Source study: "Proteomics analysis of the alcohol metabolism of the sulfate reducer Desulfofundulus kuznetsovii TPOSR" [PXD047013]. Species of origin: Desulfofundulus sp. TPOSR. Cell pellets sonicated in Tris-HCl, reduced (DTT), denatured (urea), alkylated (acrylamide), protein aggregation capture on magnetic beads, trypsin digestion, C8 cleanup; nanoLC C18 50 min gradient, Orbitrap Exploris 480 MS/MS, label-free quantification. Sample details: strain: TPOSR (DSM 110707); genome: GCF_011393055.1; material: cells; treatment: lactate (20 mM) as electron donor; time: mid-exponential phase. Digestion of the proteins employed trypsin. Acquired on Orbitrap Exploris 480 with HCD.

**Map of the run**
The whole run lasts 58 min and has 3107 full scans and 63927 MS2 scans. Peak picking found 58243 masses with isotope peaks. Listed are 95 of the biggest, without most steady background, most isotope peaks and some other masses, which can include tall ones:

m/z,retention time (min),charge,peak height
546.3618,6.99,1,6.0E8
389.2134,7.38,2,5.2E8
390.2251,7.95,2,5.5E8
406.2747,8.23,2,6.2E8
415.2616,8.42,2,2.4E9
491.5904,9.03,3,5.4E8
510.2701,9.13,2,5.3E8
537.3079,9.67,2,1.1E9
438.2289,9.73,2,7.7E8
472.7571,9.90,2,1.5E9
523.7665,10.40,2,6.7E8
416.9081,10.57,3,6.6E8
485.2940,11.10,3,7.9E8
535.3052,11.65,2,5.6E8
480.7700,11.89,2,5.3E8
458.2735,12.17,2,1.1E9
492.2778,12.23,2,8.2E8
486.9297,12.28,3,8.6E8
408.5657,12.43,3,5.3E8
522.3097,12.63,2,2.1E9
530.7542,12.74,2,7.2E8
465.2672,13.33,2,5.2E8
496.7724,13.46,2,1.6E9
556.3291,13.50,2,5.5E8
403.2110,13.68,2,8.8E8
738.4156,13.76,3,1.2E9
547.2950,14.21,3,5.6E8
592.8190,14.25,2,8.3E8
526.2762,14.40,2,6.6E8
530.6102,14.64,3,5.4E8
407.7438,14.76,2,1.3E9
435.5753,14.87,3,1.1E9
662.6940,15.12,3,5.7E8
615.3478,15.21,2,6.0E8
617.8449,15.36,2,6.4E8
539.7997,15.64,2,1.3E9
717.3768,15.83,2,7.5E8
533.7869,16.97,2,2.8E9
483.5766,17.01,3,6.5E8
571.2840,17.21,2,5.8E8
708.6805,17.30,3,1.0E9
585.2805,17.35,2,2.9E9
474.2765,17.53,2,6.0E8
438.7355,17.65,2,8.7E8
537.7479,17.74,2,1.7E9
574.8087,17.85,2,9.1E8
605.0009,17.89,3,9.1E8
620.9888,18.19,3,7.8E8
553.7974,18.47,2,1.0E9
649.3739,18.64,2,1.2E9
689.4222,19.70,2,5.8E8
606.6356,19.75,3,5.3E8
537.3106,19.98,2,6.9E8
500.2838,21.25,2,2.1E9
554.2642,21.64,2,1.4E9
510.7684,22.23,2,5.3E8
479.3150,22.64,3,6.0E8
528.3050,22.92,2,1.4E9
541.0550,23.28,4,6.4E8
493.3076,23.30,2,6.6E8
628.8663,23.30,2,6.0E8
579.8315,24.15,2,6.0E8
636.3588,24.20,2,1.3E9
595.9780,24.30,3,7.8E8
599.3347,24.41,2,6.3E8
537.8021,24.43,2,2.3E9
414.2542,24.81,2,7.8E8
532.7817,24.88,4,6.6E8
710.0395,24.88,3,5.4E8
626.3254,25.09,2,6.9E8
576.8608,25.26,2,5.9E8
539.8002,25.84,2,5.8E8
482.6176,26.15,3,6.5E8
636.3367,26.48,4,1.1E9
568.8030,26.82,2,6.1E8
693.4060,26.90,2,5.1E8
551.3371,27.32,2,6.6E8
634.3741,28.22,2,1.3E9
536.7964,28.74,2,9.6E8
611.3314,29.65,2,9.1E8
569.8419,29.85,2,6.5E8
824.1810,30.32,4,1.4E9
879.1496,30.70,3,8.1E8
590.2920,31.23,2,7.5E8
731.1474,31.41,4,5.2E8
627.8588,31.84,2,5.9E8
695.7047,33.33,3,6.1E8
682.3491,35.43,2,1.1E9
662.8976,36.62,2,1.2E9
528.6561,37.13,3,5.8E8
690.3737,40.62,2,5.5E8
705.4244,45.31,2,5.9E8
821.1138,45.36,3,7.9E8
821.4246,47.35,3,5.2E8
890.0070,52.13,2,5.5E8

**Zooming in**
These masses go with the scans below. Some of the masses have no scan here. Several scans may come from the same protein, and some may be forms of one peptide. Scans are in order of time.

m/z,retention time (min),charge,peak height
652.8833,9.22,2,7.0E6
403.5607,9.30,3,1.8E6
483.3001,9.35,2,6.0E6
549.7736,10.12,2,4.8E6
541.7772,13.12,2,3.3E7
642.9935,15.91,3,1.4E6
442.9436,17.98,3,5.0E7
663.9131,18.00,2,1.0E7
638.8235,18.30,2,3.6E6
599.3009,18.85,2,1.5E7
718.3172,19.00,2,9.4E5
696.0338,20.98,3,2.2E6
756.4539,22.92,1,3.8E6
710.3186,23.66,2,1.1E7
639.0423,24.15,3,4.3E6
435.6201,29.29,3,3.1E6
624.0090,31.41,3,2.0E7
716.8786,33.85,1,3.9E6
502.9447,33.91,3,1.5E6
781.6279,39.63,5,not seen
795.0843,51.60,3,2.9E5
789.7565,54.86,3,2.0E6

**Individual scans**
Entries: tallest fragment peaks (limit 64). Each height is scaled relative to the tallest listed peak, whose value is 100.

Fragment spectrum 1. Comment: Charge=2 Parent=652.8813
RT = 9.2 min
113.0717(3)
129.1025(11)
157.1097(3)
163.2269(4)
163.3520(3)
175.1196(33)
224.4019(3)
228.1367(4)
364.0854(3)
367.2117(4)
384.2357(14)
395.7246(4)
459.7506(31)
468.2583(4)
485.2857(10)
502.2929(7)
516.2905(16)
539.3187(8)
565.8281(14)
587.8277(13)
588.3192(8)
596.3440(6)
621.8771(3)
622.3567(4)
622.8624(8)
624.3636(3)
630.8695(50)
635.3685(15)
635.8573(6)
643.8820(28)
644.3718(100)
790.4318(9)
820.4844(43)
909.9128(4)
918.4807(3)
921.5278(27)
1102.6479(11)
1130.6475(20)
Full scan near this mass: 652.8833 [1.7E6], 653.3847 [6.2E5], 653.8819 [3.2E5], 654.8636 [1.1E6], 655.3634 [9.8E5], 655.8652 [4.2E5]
Peak annotations: y1-18 (157.11), y1 (175.12), b2 (228.14), b3-17 (367.21), b3 (384.24), b7^2 (395.72), b8^2 (459.75), b4-17 (468.26), b4 (485.29), b9^2 (516.29), y9^2 (539.32), b10^2 (565.83), y10-17^2 (587.83), y10^2 (596.34), b6-18 (635.37), parent-18^2 (643.88), parent-17^2 (644.37), b7 (790.43), y7 (820.48), b8 (918.48), y8 (921.53), a10 (1102.65), b10 (1130.65)
Leading candidate: INRTPAHQIVR
Estimated probability: 99%
From: Amino acid/amide ABC transporter ATP-binding protein 2, HAAT family (SAMN02745219_00933, A0A1M6DIN8, Desulfofundulus thermosubterraneus)

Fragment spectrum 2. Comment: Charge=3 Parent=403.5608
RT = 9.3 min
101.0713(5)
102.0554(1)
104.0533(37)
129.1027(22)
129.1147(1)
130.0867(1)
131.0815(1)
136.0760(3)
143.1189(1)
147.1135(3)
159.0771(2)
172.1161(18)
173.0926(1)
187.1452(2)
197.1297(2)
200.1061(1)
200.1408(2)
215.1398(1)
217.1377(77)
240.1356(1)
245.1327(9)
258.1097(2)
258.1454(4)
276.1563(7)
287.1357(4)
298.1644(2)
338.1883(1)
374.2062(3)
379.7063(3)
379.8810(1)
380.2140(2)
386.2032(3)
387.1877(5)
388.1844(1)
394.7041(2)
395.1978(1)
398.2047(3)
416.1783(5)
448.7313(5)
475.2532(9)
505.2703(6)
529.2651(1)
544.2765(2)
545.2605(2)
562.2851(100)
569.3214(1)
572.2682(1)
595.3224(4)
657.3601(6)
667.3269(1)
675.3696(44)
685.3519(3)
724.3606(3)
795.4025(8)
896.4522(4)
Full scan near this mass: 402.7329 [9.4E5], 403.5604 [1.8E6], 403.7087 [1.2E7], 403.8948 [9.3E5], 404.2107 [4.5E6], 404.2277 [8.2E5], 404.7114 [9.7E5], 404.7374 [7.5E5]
Peak annotations: immonium E (102.06), y1-18 (129.10), immonium R (129.11), y1-17 (130.09), immonium Y (136.08), y1 (147.11), b2 (200.14), y2-18 (258.15), y2 (276.16), y4^2 (298.16), y9^3 (379.88), y9^3 M+1 (380.21), y6^2 (398.20), y7^2 (448.73), y8^2 (505.27), y9^2 (569.32), y4 (595.32), y5 (724.36), y6 (795.40), y7 (896.45)
Leading candidate: AKLTAEYREK
Estimated probability: 90%
From: Propionyl-CoA carboxylase beta chain (SAMN02745219_00417, A0A1M6BJH0, Desulfofundulus thermosubterraneus)

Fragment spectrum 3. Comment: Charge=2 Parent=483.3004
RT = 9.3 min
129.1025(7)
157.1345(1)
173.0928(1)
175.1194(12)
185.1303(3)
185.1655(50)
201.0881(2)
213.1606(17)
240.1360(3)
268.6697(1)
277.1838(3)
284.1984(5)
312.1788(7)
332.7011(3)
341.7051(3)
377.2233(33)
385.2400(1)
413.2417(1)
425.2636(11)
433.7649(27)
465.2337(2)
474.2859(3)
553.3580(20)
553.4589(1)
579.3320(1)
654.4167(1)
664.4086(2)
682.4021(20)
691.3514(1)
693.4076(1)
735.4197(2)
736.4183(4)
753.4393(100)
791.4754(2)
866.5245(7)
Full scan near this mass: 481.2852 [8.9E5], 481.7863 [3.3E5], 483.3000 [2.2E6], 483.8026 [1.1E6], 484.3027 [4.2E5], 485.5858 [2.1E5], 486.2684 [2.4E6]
Peak annotations: internal-IA-28 (157.13), internal-AE-28 (173.09), y1 (175.12), internal-IA (185.13), a2 (185.17), internal-AE (201.09), b2 (213.16), y4-17^2 (268.67), y4^2 (277.18), b3 (284.20), y2 (312.18), y5-18^2 (332.70), y5^2 (341.71), y6^2 (377.22), b4 (413.24), y3 (425.26), y7^2 (433.76), y4 (553.36), b6 (654.42), y5 (682.40), y6-17 (736.42), y6 (753.44), b7 (791.48), y7 (866.52)
Leading candidate: VIAEKLHR
Estimated probability: 99%
From: CBS domain-containing protein (SAMN02745219_00019, A0A1M6A5Q1, Desulfofundulus thermosubterraneus)

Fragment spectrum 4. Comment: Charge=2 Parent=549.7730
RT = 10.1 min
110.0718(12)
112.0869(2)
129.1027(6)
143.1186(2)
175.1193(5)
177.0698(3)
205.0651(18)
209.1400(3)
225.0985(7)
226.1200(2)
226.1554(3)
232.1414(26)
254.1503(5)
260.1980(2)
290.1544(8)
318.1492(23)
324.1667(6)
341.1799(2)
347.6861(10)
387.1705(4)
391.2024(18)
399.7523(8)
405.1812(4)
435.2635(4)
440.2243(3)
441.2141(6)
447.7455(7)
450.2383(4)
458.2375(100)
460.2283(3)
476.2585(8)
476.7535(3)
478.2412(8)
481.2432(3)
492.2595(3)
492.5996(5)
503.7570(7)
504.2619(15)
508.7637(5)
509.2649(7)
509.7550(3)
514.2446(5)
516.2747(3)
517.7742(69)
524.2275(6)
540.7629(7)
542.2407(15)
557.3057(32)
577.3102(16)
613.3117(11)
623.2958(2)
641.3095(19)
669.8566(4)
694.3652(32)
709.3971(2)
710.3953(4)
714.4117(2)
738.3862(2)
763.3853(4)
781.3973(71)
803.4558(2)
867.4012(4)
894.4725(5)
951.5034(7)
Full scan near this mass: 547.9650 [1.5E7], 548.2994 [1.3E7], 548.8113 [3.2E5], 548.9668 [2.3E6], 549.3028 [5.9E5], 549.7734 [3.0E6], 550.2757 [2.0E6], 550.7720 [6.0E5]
Peak annotations: immonium H (110.07), immonium R-17 (112.09), y1 (175.12), a2 (177.07), b2 (205.07), internal-SH (225.10), y2 (232.14), b3-64 (254.15), a3 (290.15), b3 (318.15), internal-SHV (324.17), b4-64 (341.18), y6^2 (347.69), b4-18 (387.17), y7^2 (391.20), b4 (405.18), y4-18 (440.22), y4-17 (441.21), y8^2 (447.75), y4 (458.24), y9^2 (476.26), b5-64 (478.24), a5 (514.24), parent-64^2 (517.77), b5-18 (524.23), parent-18^2 (540.76), b5 (542.24), y5 (557.31), b6-64 (577.31), a6 (613.31), b6-18 (623.30), b6 (641.31), y6 (694.37), y7-18 (763.39), y7 (781.40), b8 (867.40), y9 (951.50)
Leading candidate: M[Oxidation]GISHVPEGR
Estimated probability: 99%
From: Amino acid/amide ABC transporter ATP-binding protein 2, HAAT family (SAMN02745219_00933, A0A1M6DIN8, Desulfofundulus thermosubterraneus)

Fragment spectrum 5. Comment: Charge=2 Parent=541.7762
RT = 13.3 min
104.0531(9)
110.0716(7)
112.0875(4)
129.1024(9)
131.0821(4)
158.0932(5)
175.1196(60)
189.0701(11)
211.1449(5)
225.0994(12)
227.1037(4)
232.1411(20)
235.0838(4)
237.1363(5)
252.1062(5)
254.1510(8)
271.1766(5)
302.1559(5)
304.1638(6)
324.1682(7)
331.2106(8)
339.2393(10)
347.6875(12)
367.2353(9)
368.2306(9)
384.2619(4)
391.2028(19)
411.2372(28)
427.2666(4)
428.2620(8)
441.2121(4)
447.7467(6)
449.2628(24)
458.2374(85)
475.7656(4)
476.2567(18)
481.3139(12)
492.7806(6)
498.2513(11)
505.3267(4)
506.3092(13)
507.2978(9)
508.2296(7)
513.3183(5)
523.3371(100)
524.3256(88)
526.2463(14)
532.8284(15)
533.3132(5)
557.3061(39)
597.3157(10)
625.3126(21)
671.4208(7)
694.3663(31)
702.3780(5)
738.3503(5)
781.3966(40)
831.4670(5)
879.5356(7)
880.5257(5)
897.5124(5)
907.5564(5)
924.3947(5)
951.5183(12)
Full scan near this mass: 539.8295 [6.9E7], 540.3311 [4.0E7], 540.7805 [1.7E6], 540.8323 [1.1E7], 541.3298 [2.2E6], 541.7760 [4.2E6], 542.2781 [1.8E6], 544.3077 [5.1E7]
Compared with scan 4, the neutral mass is about 15.99 Da lighter. Recurring here: scan 4's y4, y5, y6, y6^2, y7, y7^2, y8^2 and y9^2. Shifted by that mass: scan 4's b2 to 189.07, b3 to 302.16, b5 to 526.25, b6 to 625.31.
Peak annotations: immonium M (104.05), immonium H (110.07), immonium R-17 (112.09), y1-17 (158.09), y1 (175.12), b2 (189.07), internal-SH (225.10), internal-PE (227.10), y2 (232.14), internal-HV (237.14), b3 (302.16), internal-SHV (324.17), y6^2 (347.69), y7^2 (391.20), y4-17 (441.21), y8^2 (447.75), y4 (458.24), y9^2 (476.26), a5 (498.25), b5 (526.25), y5 (557.31), a6 (597.32), b6 (625.31), y6 (694.37), y7 (781.40)
Leading candidate: MGISHVPEGR
Estimated probability: 99%
From: Amino acid/amide ABC transporter ATP-binding protein 2, HAAT family (SAMN02745219_00933, A0A1M6DIN8, Desulfofundulus thermosubterraneus)

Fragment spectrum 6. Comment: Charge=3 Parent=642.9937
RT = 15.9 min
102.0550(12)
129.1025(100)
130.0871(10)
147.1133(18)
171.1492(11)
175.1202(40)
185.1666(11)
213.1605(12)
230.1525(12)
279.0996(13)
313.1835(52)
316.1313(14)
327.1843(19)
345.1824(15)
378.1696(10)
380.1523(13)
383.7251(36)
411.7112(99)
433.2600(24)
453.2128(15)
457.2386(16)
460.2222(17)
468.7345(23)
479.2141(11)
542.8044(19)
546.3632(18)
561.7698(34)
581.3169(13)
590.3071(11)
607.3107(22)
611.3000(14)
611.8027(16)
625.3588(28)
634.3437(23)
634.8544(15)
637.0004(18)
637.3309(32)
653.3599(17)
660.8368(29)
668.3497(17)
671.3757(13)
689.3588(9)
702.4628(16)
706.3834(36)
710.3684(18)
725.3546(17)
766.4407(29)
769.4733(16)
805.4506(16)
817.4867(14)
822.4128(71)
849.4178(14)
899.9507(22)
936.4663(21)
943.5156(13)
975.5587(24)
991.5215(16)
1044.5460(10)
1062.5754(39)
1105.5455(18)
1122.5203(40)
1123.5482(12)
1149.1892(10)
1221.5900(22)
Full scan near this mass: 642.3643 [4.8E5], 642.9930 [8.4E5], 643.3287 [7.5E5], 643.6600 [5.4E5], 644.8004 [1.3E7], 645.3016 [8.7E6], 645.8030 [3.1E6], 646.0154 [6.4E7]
Peak annotations: immonium E (102.06), y1-18 (129.10), y1-17 (130.09), y1 (147.11), b2 (230.15), b3 (345.18), internal-DYV (378.17), internal-TDY (380.15), y7^2 (411.71), y8-17^2 (460.22), y8^2 (468.73), y10^2 (561.77), b5 (607.31), y11^2 (611.30), y11^2 M+1 (611.80), parent-18^3 (637.00), parent-17^3 (637.33), y12^2 (660.84), b6-17 (689.36), b6 (706.38), y13^2 (710.37), y6 (725.35), b7 (805.45), y7 (822.41), y15^2 (849.42), y16^2 (899.95), y8 (936.47), b9 (991.52), b10 (1105.55), y10 (1122.52), y11 (1221.59)
Leading candidate: KTDYVVVGENPGS[Formyl]KYDK
Estimated probability: 70%
Could also be: anything else - 30%
From: DNA ligase (ligA, A0A1M6IUE0, Desulfofundulus thermosubterraneus), if the peptide is right

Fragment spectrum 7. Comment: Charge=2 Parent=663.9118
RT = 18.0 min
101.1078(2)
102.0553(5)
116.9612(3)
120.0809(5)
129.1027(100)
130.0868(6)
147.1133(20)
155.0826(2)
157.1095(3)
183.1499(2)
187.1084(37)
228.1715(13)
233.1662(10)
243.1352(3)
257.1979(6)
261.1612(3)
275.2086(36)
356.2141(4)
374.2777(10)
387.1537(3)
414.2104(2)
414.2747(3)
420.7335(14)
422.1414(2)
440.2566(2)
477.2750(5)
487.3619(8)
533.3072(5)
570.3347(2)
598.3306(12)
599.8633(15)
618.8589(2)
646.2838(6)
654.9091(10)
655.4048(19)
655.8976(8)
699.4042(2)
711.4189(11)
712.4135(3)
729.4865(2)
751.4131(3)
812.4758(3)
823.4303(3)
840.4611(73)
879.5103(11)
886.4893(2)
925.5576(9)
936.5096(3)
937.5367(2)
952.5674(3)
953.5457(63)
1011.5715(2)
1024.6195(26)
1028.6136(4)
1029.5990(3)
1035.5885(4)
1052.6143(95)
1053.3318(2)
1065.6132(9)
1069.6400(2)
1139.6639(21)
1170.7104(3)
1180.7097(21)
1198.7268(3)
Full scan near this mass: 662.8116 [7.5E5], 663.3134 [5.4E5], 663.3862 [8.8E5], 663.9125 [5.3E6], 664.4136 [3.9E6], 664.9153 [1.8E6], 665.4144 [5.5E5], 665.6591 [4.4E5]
Peak annotations: immonium K (101.11), immonium E (102.06), y1-18 (129.10), y1-17 (130.09), y1 (147.11), internal-VK (228.17), internal-LE (243.14), y2-18 (257.20), y2 (275.21), b6^2 (356.21), y3 (374.28), b3 (414.21), b7^2 (420.73), b8^2 (477.28), y4 (487.36), a5 (570.33), b5 (598.33), parent-18^2 (654.91), b6 (711.42), y6 (729.49), b7-17 (823.43), b7 (840.46), b8-17 (936.51), b8 (953.55), a9 (1024.62), b9-17 (1035.59), b9 (1052.61), y10 (1170.71), b10 (1180.71)
Leading candidate: RQEAILEIVKK
Estimated probability: 99%
From: CBS domain-containing protein (SAMN02745219_00019, A0A1M6A5Q1, Desulfofundulus thermosubterraneus)

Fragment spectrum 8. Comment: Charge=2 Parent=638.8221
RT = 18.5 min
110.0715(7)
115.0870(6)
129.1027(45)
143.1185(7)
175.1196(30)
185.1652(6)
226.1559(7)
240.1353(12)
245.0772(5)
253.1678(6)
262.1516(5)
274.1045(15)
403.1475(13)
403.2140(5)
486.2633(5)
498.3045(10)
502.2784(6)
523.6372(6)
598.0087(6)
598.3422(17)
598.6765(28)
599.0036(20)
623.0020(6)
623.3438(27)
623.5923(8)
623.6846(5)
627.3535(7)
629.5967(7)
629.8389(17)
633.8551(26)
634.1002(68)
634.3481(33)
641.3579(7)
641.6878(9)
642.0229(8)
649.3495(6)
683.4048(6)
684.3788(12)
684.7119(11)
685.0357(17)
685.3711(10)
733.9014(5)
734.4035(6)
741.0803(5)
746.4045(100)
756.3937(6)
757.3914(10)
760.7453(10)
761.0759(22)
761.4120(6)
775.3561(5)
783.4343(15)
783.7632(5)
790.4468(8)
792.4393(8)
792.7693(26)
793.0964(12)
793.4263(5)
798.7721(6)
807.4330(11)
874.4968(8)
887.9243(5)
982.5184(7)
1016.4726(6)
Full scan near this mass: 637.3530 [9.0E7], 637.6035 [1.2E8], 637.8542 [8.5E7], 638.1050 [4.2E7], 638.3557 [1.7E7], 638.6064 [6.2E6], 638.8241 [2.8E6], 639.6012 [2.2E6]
Peak annotations: y1 (175.12), b3 (274.10), b4 (403.15), y3 (403.21), y4 (502.28), y5 (649.35), y6 (746.40), y7 (874.50)
Leading candidate: TGDEKPFVMPR
Estimated probability: 99%
From: DNA ligase (ligA, A0A1M6IUE0, Desulfofundulus thermosubterraneus)

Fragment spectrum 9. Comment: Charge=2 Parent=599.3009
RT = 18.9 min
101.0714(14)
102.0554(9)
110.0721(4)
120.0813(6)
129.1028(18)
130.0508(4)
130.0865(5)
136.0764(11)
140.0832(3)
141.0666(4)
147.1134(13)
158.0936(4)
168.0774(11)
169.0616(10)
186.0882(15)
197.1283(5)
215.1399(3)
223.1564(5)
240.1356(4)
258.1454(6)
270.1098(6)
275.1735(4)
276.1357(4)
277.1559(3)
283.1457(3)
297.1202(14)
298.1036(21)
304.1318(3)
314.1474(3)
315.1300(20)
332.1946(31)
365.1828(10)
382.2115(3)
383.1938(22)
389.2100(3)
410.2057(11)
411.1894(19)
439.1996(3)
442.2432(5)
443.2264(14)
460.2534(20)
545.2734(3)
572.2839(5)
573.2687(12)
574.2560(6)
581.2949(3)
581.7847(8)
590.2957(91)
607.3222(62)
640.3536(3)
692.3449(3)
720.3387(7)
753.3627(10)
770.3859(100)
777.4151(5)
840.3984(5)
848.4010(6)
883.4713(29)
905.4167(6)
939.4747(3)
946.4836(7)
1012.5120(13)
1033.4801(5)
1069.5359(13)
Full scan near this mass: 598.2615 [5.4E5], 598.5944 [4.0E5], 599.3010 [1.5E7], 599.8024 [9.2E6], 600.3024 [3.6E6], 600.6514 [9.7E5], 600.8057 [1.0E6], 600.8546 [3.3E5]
Peak annotations: a1 (101.07), immonium E (102.06), immonium F (120.08), y1-18 (129.10), y1-17 (130.09), immonium Y (136.08), y1 (147.11), a2 (158.09), b2-18 (168.08), b2-17 (169.06), b2 (186.09), y2-17 (258.15), y2 (275.17), internal-FQ (276.14), internal-IY (277.16), b3-18 (297.12), b3-17 (298.10), internal-QGQ (314.15), b3 (315.13), y3 (332.19), b4-18 (410.21), b4-17 (411.19), internal-YFQ (439.20), y7^2 (442.24), y4-17 (443.23), y4 (460.25), b5-18 (573.27), b5-17 (574.26), parent-18^2 (590.30), y5 (607.32), b6-18 (720.34), y6-17 (753.36), y6 (770.39), b7-18 (848.40), y7 (883.47), b8-18 (905.42), y8 (1012.51), b9-18 (1033.48), y9 (1069.54)
Leading candidate: QGEIYFQGQK
Estimated probability: 99%
From: Amino acid/amide ABC transporter ATP-binding protein 2, HAAT family (SAMN02745219_00933, A0A1M6DIN8, Desulfofundulus thermosubterraneus)

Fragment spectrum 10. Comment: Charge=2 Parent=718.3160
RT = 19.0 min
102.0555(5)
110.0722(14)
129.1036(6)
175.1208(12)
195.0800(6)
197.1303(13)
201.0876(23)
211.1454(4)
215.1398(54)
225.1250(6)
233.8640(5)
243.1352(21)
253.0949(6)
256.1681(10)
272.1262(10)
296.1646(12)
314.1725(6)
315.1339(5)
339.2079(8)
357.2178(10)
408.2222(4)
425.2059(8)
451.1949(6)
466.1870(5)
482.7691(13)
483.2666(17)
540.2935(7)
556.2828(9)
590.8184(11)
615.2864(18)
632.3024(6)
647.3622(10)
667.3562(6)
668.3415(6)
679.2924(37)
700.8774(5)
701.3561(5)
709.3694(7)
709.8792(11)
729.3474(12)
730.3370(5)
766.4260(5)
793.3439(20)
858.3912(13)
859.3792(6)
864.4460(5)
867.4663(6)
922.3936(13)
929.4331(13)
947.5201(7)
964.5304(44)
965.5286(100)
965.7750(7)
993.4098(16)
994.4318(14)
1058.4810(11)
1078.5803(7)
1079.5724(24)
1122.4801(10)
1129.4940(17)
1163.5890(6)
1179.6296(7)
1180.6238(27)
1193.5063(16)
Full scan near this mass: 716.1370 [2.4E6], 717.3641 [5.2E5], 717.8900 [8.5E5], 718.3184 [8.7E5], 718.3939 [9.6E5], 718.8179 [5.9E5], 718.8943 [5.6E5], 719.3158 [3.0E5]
Peak annotations: a1 (102.06), y1 (175.12), a2 (215.14), b2-18 (225.13), b2 (243.14), internal-AEA (272.13), b3-18 (296.16), b3 (314.17), internal-AEN (315.13), b4-18 (425.21), y3 (451.19), y5 (679.29), y6 (793.34), y7 (922.39), y8 (993.41), y9 (1122.48), y10-64 (1129.49), y10 (1193.51)
Leading candidate: EIAEAENPMEM[Oxidation]R
Estimated probability: 80%
Could also be: EIAEAENPM[Oxidation]EMR - 20%
Too few site-determining ions to place the modification firmly.
From: Propionyl-CoA carboxylase beta chain (SAMN02745219_00417, A0A1M6BJH0, Desulfofundulus thermosubterraneus)

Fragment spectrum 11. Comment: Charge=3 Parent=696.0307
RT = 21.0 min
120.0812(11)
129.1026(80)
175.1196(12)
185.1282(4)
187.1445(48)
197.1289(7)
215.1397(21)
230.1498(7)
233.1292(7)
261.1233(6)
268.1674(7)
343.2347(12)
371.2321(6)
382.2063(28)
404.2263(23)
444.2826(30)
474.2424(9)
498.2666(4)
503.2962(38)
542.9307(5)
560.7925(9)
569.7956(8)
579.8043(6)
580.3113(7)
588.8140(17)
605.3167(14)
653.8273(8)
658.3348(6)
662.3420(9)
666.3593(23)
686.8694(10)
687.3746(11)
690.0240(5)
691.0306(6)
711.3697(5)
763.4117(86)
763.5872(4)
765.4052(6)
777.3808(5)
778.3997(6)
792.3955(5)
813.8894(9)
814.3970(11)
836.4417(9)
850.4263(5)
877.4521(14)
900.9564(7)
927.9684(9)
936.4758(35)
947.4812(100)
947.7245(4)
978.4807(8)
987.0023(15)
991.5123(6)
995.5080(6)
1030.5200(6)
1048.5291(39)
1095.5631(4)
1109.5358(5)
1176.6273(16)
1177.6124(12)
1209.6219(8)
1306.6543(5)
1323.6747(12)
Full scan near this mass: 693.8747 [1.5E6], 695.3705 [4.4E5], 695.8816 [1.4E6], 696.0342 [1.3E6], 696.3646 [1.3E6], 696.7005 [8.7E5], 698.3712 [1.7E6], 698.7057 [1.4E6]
Peak annotations: immonium F (120.08), y1 (175.12), a2 (187.14), b2-18 (197.13), b2 (215.14), internal-PY-28 (233.13), internal-PY (261.12), b3-18 (268.17), y7^2 (382.21), y4 (404.23), y5 (503.30), b9-18^2 (560.79), b9^2 (569.80), b10^2 (605.32), b11-17^2 (653.83), y17^3 (658.33), b11^2 (662.34), y6 (666.36), parent-18^3 (690.02), y7 (763.41), b13^2 (792.40), y14^2 (836.44), y8 (877.45), y15^2 (900.96), y16-17^2 (927.97), y16^2 (936.48), b17-18^2 (947.48), y17-17^2 (978.48), y17^2 (987.00), b8 (991.51), y10 (1095.56), b10 (1209.62), b11-17 (1306.65), b11 (1323.67)
Leading candidate: LTAEYREKFANPYVASAR
Estimated probability: 99%
From: Propionyl-CoA carboxylase beta chain (SAMN02745219_00417, A0A1M6BJH0, Desulfofundulus thermosubterraneus)

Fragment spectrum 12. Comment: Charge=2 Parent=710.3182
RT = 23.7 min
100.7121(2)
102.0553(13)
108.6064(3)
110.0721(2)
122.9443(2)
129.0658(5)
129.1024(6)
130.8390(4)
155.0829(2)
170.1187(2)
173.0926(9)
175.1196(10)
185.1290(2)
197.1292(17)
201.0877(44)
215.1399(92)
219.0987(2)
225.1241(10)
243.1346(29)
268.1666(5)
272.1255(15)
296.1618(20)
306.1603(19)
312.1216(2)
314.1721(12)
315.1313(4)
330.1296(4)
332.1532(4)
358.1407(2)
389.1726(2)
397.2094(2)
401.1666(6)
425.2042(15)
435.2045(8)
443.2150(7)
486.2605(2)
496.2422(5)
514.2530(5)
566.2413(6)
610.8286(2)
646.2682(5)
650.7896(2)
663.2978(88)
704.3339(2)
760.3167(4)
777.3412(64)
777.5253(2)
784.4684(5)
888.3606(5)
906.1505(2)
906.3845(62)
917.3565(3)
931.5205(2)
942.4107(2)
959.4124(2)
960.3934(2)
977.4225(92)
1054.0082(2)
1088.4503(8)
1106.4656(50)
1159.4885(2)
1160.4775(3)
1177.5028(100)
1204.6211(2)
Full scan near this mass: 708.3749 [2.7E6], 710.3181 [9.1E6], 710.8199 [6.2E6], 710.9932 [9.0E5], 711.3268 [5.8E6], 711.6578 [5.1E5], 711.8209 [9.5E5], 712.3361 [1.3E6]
Peak annotations: a1 (102.06), internal-AE-28 (173.09), y1 (175.12), internal-IA (185.13), internal-AE (201.09), a2 (215.14), b2-18 (225.12), b2 (243.13), internal-AEA (272.13), b3-18 (296.16), y2 (306.16), internal-EAE-18 (312.12), b3 (314.17), internal-AEN (315.13), internal-EAE (330.13), y6^2 (389.17), internal-AEAE (401.17), b4-18 (425.20), y3 (435.20), b4 (443.22), a5 (486.26), b5-18 (496.24), b5 (514.25), y4 (566.24), y5-17 (646.27), y5 (663.30), y6-17 (760.32), y6 (777.34), y7 (906.38), y8-18 (959.41), y8-17 (960.39), y8 (977.42), y9-18 (1088.45), y9 (1106.47), y10-18 (1159.49), y10-17 (1160.48), y10 (1177.50)
Leading candidate: EIAEAENPMEMR
Estimated probability: 99%
From: Propionyl-CoA carboxylase beta chain (SAMN02745219_00417, A0A1M6BJH0, Desulfofundulus thermosubterraneus)

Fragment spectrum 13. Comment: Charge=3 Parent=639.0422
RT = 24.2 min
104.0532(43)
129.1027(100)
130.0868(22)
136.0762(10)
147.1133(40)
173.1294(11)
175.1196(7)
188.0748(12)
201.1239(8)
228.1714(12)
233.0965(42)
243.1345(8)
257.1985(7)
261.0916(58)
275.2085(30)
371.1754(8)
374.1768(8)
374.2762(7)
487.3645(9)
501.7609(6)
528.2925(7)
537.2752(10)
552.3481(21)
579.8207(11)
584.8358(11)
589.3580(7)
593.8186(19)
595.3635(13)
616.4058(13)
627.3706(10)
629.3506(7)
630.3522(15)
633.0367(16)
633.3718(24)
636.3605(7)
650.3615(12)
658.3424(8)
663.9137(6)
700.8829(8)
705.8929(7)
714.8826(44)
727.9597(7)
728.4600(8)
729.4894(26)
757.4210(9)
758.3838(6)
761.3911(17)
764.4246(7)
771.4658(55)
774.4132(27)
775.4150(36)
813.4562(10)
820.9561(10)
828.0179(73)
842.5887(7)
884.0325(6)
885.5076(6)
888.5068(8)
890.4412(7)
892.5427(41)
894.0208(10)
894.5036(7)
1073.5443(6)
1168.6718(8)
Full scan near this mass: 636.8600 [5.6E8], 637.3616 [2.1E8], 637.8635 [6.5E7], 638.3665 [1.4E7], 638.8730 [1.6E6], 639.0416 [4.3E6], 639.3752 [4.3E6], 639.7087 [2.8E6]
Compared with scan 7, this peptide measures about 588.30 Da heavier. The peaks in common include scan 7's y1, y2, y3, y4 and y6. Shifted by that mass, divided by the ion's charge: scan 7's b6^2 to 650.36 (b11^2 here), b7^2 to 714.88 (b12^2 here).
Peak annotations: immonium M (104.05), y1-18 (129.10), y1-17 (130.09), y1 (147.11), internal-LS-28 (173.13), internal-LS (201.12), internal-VK (228.17), a2 (233.10), internal-EL (243.13), y2-18 (257.20), b2 (261.09), y2 (275.21), b3 (374.18), y3 (374.28), y4 (487.36), b8^2 (501.76), b9^2 (537.28), y14^3 (552.35), b10^2 (593.82), y15^3 (595.36), y5 (616.41), parent-18^3 (633.04), parent-17^3 (633.37), b11^2 (650.36), y11^2 (663.91), b12^2 (714.88), y12^2 (727.96), y12^2 M+1 (728.46), y6 (729.49), b14^2 (820.96), y14^2 (828.02), y15-17^2 (884.03), y15^2 (892.54), b9 (1073.54)
Leading candidate: MELSKRQEAILEIVKK
Estimated probability: 99%
From: CBS domain-containing protein (SAMN02745219_00019, A0A1M6A5Q1, Desulfofundulus thermosubterraneus)

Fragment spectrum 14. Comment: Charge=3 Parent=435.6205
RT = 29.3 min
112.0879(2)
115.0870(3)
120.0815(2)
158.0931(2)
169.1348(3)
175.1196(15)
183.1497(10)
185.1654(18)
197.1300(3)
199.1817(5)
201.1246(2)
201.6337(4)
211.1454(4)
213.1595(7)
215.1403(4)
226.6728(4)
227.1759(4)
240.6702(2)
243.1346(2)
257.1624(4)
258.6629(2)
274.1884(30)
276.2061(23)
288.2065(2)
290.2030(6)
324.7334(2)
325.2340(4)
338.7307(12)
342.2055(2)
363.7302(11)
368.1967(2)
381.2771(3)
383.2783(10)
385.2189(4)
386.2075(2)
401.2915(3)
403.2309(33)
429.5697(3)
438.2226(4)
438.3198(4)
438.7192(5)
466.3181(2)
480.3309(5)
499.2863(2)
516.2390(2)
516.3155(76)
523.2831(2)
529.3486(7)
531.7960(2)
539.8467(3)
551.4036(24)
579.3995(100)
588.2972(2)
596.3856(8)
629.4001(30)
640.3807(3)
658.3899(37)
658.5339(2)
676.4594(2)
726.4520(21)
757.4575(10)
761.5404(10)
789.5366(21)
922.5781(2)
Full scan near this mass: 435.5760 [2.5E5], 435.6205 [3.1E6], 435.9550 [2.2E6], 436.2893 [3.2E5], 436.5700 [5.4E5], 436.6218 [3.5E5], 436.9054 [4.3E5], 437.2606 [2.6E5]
Peak annotations: immonium R-17 (112.09), y1-17 (158.09), internal-PV-28 (169.13), y1 (175.12), internal-PL-28 (183.15), internal-PV (197.13), a2 (199.18), internal-PL (211.15), internal-LE-28 (215.14), b2 (227.18), b4^2 (240.67), internal-LE (243.13), y2-17 (257.16), y4^2 (258.66), y2 (274.19), b5^2 (290.20), b6^2 (338.73), internal-LEV (342.21), y6^2 (363.73), b3 (383.28), y3-18 (385.22), y3-17 (386.21), y3 (403.23), internal-LRPV (466.32), b4 (480.33), y4-17 (499.29), y4 (516.32), y9^2 (539.85), a5 (551.40), b5 (579.40), y10^2 (596.39), y5 (629.40), b6 (676.46), y6 (726.45), a7 (761.54), b7 (789.54), y8 (922.58)
Leading candidate: LLRPVPLLEVR
Estimated probability: 99%
From: DNA ligase (ligA, A0A1M6IUE0, Desulfofundulus thermosubterraneus)

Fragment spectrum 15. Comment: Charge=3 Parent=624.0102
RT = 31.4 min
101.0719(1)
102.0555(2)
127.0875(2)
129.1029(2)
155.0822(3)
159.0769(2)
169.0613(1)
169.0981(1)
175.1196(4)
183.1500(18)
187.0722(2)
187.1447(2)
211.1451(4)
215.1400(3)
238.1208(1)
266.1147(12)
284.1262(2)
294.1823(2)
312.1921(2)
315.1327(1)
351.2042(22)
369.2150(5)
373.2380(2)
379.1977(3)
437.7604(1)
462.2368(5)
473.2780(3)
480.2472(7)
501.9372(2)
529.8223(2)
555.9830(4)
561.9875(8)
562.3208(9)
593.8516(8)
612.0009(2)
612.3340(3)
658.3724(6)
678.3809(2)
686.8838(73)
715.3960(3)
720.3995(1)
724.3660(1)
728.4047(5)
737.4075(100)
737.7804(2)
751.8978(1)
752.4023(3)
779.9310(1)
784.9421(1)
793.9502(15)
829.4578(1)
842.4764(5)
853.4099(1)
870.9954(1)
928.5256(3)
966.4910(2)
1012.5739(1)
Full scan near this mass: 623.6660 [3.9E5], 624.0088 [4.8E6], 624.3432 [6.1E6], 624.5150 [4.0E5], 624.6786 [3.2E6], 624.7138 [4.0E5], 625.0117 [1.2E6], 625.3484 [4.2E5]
Peak annotations: immonium Q (101.07), a1 (102.06), internal-GP-28 (127.09), internal-GP (155.08), a2 (159.08), b2-18 (169.06), y1 (175.12), internal-PI-28 (183.15), b2 (187.07), internal-IT-28 (187.14), internal-PI (211.15), internal-IT (215.14), b3-18 (266.11), b3 (284.13), internal-PIT-18 (294.18), internal-PIT (312.19), internal-GEQ (315.13), internal-GPIT (369.22), y6^2 (373.24), b4-18 (379.20), y7^2 (437.76), y8^2 (473.28), b5-18 (480.25), y9^2 (529.82), y15^3 (561.99), y15^3 M+1 (562.32), y10^2 (593.85), y11^2 (658.37), y12^2 (686.88), y13-18^2 (728.40), y13^2 (737.41), y14-18^2 (784.94), y14^2 (793.95), y15^2 (842.48), y16^2 (871.00), y8-17 (928.53)
Leading candidate: EGPITGEQIAERLSLTR
Estimated probability: 99%
From: CBS domain-containing protein (SAMN02745219_00019, A0A1M6A5Q1, Desulfofundulus thermosubterraneus)

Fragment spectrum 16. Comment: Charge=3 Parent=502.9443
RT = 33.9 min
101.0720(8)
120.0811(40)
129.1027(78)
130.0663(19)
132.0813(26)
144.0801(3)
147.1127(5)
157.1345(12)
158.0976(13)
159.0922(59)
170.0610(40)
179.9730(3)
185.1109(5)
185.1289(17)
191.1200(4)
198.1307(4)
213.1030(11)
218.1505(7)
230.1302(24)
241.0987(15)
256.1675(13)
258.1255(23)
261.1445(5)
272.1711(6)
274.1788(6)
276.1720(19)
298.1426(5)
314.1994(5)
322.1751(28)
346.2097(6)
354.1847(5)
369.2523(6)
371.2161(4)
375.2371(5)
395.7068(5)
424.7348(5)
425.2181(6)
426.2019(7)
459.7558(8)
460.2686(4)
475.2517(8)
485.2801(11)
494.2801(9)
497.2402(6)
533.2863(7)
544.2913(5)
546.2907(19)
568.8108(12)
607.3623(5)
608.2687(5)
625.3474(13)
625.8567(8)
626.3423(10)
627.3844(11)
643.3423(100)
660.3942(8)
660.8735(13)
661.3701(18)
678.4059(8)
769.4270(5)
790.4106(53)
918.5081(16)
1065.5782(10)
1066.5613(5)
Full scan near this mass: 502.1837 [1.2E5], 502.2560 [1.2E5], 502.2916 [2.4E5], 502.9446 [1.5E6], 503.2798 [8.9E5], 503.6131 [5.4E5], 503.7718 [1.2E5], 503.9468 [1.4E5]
Peak annotations: immonium Q (101.07), immonium F (120.08), y1-18 (129.10), y1 (147.11), internal-AI-28 (157.13), immonium W (159.09), internal-AI (185.13), y2 (218.15), a2 (230.13), internal-AIA (256.17), b2 (258.13), internal-FK (276.17), internal-PAE (298.14), y6^2 (322.18), y3 (346.21), y7^2 (395.71), internal-PAEQ (426.20), y8^2 (459.76), y4 (475.25), internal-AFKF (494.28), internal-PAEQA (497.24), y9^2 (533.29), y5 (546.29), y10^2 (568.81), y11^2 (625.35), y6 (643.34), y12^2 (660.87), y12^2 M+1 (661.37), y7 (790.41), y8 (918.51), y9 (1065.58)
Leading candidate: WAIAFKFPAEQAK
Estimated probability: 99%
From: DNA ligase (ligA, A0A1M6IUE0, Desulfofundulus thermosubterraneus)

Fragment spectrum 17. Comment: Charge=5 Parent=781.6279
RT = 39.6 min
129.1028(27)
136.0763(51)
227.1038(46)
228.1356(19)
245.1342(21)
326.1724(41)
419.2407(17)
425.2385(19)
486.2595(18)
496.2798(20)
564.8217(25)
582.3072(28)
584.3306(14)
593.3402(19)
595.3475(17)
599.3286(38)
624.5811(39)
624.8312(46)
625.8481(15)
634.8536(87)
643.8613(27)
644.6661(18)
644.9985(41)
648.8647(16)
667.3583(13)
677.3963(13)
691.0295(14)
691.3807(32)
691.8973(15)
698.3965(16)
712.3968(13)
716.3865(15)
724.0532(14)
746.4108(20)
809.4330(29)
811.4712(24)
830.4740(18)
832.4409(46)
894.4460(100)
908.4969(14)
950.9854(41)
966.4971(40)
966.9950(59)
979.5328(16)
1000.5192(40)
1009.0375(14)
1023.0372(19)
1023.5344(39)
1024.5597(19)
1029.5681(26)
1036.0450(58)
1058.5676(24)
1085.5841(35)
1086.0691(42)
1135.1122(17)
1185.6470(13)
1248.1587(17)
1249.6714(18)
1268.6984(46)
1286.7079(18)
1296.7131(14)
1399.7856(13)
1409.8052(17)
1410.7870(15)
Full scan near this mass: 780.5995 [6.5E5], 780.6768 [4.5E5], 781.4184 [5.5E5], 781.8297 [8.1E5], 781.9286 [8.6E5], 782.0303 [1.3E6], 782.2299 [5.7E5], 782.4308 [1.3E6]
Peak annotations: internal-PEV (326.17), internal-DVIP (425.24), b5 (486.26), internal-PEVVA (496.28), internal-PEVVAV (595.35), b12^2 (599.33), b13^2 (648.86), y17^3 (667.36), y18^3 (691.03), y19^3 (724.05), y6 (746.41), b8-17 (809.43), y22^3 (832.44), y15^2 (894.45), y16^2 (950.99), y17^2 (1000.52), y18^2 (1036.05), y19^2 (1085.58), y20^2 (1135.11), y22^2 (1248.16), b13 (1296.71), b14 (1409.81)
Leading candidate: IGDTVIVQKAGDVIPEVVAVIPEERTGDEKPFVMPR
Estimated probability: 90%
From: DNA ligase (ligA, A0A1M6IUE0, Desulfofundulus thermosubterraneus)

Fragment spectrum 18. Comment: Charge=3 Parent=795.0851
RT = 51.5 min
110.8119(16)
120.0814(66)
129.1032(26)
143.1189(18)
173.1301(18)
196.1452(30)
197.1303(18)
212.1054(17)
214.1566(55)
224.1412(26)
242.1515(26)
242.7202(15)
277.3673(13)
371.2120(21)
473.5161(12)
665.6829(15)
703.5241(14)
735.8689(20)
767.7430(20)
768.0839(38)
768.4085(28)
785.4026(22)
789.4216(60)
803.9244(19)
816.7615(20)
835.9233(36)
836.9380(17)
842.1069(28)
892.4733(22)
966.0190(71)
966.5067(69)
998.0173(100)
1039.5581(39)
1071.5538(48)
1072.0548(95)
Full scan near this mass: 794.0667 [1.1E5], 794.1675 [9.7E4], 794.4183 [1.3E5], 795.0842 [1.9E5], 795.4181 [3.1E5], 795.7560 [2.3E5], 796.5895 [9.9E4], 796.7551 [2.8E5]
Peak annotations: immonium F (120.08), a2 (214.16), b2-18 (224.14), b2 (242.15), b3-18 (371.21), y17^3 (665.68), y12^2 (735.87), y13^2 (785.40), y14-64^2 (803.92), y14^2 (835.92), y15^2 (892.47), y17-64^2 (966.02), y17^2 (998.02), y18-64^2 (1039.56), y18^2 (1071.55), y18^2 M+1 (1072.05)
Leading candidate: QIFPNLTVM[Oxidation]ENLLMGAYTRR
Estimated probability: 50%
Could also be: QIFPNLTVMENLLM[Oxidation]GAYTRR - 40%
Too few site-determining ions to place the modification firmly.
From: Amino acid/amide ABC transporter ATP-binding protein 2, HAAT family (SAMN02745219_00933, A0A1M6DIN8, Desulfofundulus thermosubterraneus)

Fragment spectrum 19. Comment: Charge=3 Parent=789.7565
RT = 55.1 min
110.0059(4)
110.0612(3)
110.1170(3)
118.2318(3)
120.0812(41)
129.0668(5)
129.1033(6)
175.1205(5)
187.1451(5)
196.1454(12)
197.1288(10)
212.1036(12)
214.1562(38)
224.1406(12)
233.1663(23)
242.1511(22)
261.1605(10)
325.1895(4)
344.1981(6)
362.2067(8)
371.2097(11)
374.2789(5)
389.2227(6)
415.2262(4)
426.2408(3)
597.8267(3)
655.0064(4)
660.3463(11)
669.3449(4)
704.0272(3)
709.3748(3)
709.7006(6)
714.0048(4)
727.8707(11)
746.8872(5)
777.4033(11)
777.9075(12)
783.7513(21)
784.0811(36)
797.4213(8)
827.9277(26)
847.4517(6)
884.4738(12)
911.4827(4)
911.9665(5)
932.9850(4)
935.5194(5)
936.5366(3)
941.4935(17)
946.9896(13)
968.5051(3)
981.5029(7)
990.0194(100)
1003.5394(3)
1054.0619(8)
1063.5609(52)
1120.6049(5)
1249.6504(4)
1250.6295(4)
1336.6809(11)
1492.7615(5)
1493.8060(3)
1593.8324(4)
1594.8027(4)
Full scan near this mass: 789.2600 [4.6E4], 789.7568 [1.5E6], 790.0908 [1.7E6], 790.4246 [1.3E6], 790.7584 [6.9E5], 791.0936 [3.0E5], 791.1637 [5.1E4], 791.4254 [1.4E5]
Peak annotations: immonium F (120.08), internal-GA (129.07), y1 (175.12), internal-PN (212.10), a2 (214.16), b2-18 (224.14), internal-IF-28 (233.17), b2 (242.15), internal-IF (261.16), internal-PNL (325.19), y6^2 (362.21), b3-18 (371.21), b3 (389.22), internal-PNLT (426.24), y10^2 (597.83), y17^3 (660.35), y18^3 (709.37), y12^2 (727.87), y13^2 (777.40), y13^2 M+1 (777.91), parent-18^3 (783.75), parent-17^3 (784.08), b7-17 (797.42), y14^2 (827.93), y15^2 (884.47), y16-17^2 (932.99), y16^2 (941.49), y17-17^2 (981.50), y17^2 (990.02), y18^2 (1063.56)
Leading candidate: QIFPNLTVMENLLMGAYTRR
Estimated probability: 90%
From: Amino acid/amide ABC transporter ATP-binding protein 2, HAAT family (SAMN02745219_00933, A0A1M6DIN8, Desulfofundulus thermosubterraneus)

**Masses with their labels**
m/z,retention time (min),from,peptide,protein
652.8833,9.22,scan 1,INRTPAHQIVR,"Amino acid/amide ABC transporter ATP-binding protein 2, HAAT family (A0A1M6DIN8)"
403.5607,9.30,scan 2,AKLTAEYREK,Propionyl-CoA carboxylase beta chain (A0A1M6BJH0)
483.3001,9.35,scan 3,VIAEKLHR,CBS domain-containing protein (A0A1M6A5Q1)
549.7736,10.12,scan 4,M[Oxidation]GISHVPEGR,"Amino acid/amide ABC transporter ATP-binding protein 2, HAAT family (A0A1M6DIN8)"
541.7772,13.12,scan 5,MGISHVPEGR,"Amino acid/amide ABC transporter ATP-binding protein 2, HAAT family (A0A1M6DIN8)"
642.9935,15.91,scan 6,KTDYVVVGENPGS[Formyl]KYDK (uncertain),"ligA, if the peptide is right"
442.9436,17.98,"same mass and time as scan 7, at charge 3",RQEAILEIVKK,CBS domain-containing protein (A0A1M6A5Q1)
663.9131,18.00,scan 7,RQEAILEIVKK,CBS domain-containing protein (A0A1M6A5Q1)
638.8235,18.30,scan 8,TGDEKPFVMPR,ligA
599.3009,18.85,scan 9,QGEIYFQGQK,"Amino acid/amide ABC transporter ATP-binding protein 2, HAAT family (A0A1M6DIN8)"
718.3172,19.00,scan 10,EIAEAENPMEM[Oxidation]R (site uncertain),Propionyl-CoA carboxylase beta chain (A0A1M6BJH0)
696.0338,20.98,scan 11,LTAEYREKFANPYVASAR,Propionyl-CoA carboxylase beta chain (A0A1M6BJH0)
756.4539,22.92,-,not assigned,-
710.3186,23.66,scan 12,EIAEAENPMEMR,Propionyl-CoA carboxylase beta chain (A0A1M6BJH0)
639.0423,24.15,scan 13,MELSKRQEAILEIVKK,CBS domain-containing protein (A0A1M6A5Q1)
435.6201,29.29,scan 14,LLRPVPLLEVR,ligA
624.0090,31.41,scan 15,EGPITGEQIAERLSLTR,CBS domain-containing protein (A0A1M6A5Q1)
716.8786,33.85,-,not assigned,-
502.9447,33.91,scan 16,WAIAFKFPAEQAK,ligA
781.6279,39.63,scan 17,IGDTVIVQKAGDVIPEVVAVIPEERTGDEKPFVMPR,ligA
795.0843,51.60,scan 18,QIFPNLTVM[Oxidation]ENLLMGAYTRR (site uncertain),"Amino acid/amide ABC transporter ATP-binding protein 2, HAAT family (A0A1M6DIN8)"
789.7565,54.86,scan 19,QIFPNLTVMENLLMGAYTRR,"Amino acid/amide ABC transporter ATP-binding protein 2, HAAT family (A0A1M6DIN8)"

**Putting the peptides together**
- Scans 1, 4, 5, 9, 18 and 19: 4 peptides of Amino acid/amide ABC transporter ATP-binding protein 2, HAAT family (SAMN02745219_00933, A0A1M6DIN8, Desulfofundulus thermosubterraneus). These scans cover residues 56-106 of its 240 residues.
- Scans 2, 10, 11 and 12: 3 peptides of Propionyl-CoA carboxylase beta chain (SAMN02745219_00417, A0A1M6BJH0, Desulfofundulus thermosubterraneus). These scans cover residues 440-471 of its 511 residues.
- Scans 3, 7, 13 and 15: 4 peptides of CBS domain-containing protein (SAMN02745219_00019, A0A1M6A5Q1, Desulfofundulus thermosubterraneus). These scans cover residues 1-33 and 67-74 of its 212 residues.
- Scans 8, 14, 16 and 17: 4 peptides of DNA ligase (ligA, A0A1M6IUE0, Desulfofundulus thermosubterraneus). These scans cover residues 162-172, 309-321 and 371-406 of its 668 residues. Scan 6 may belong here too.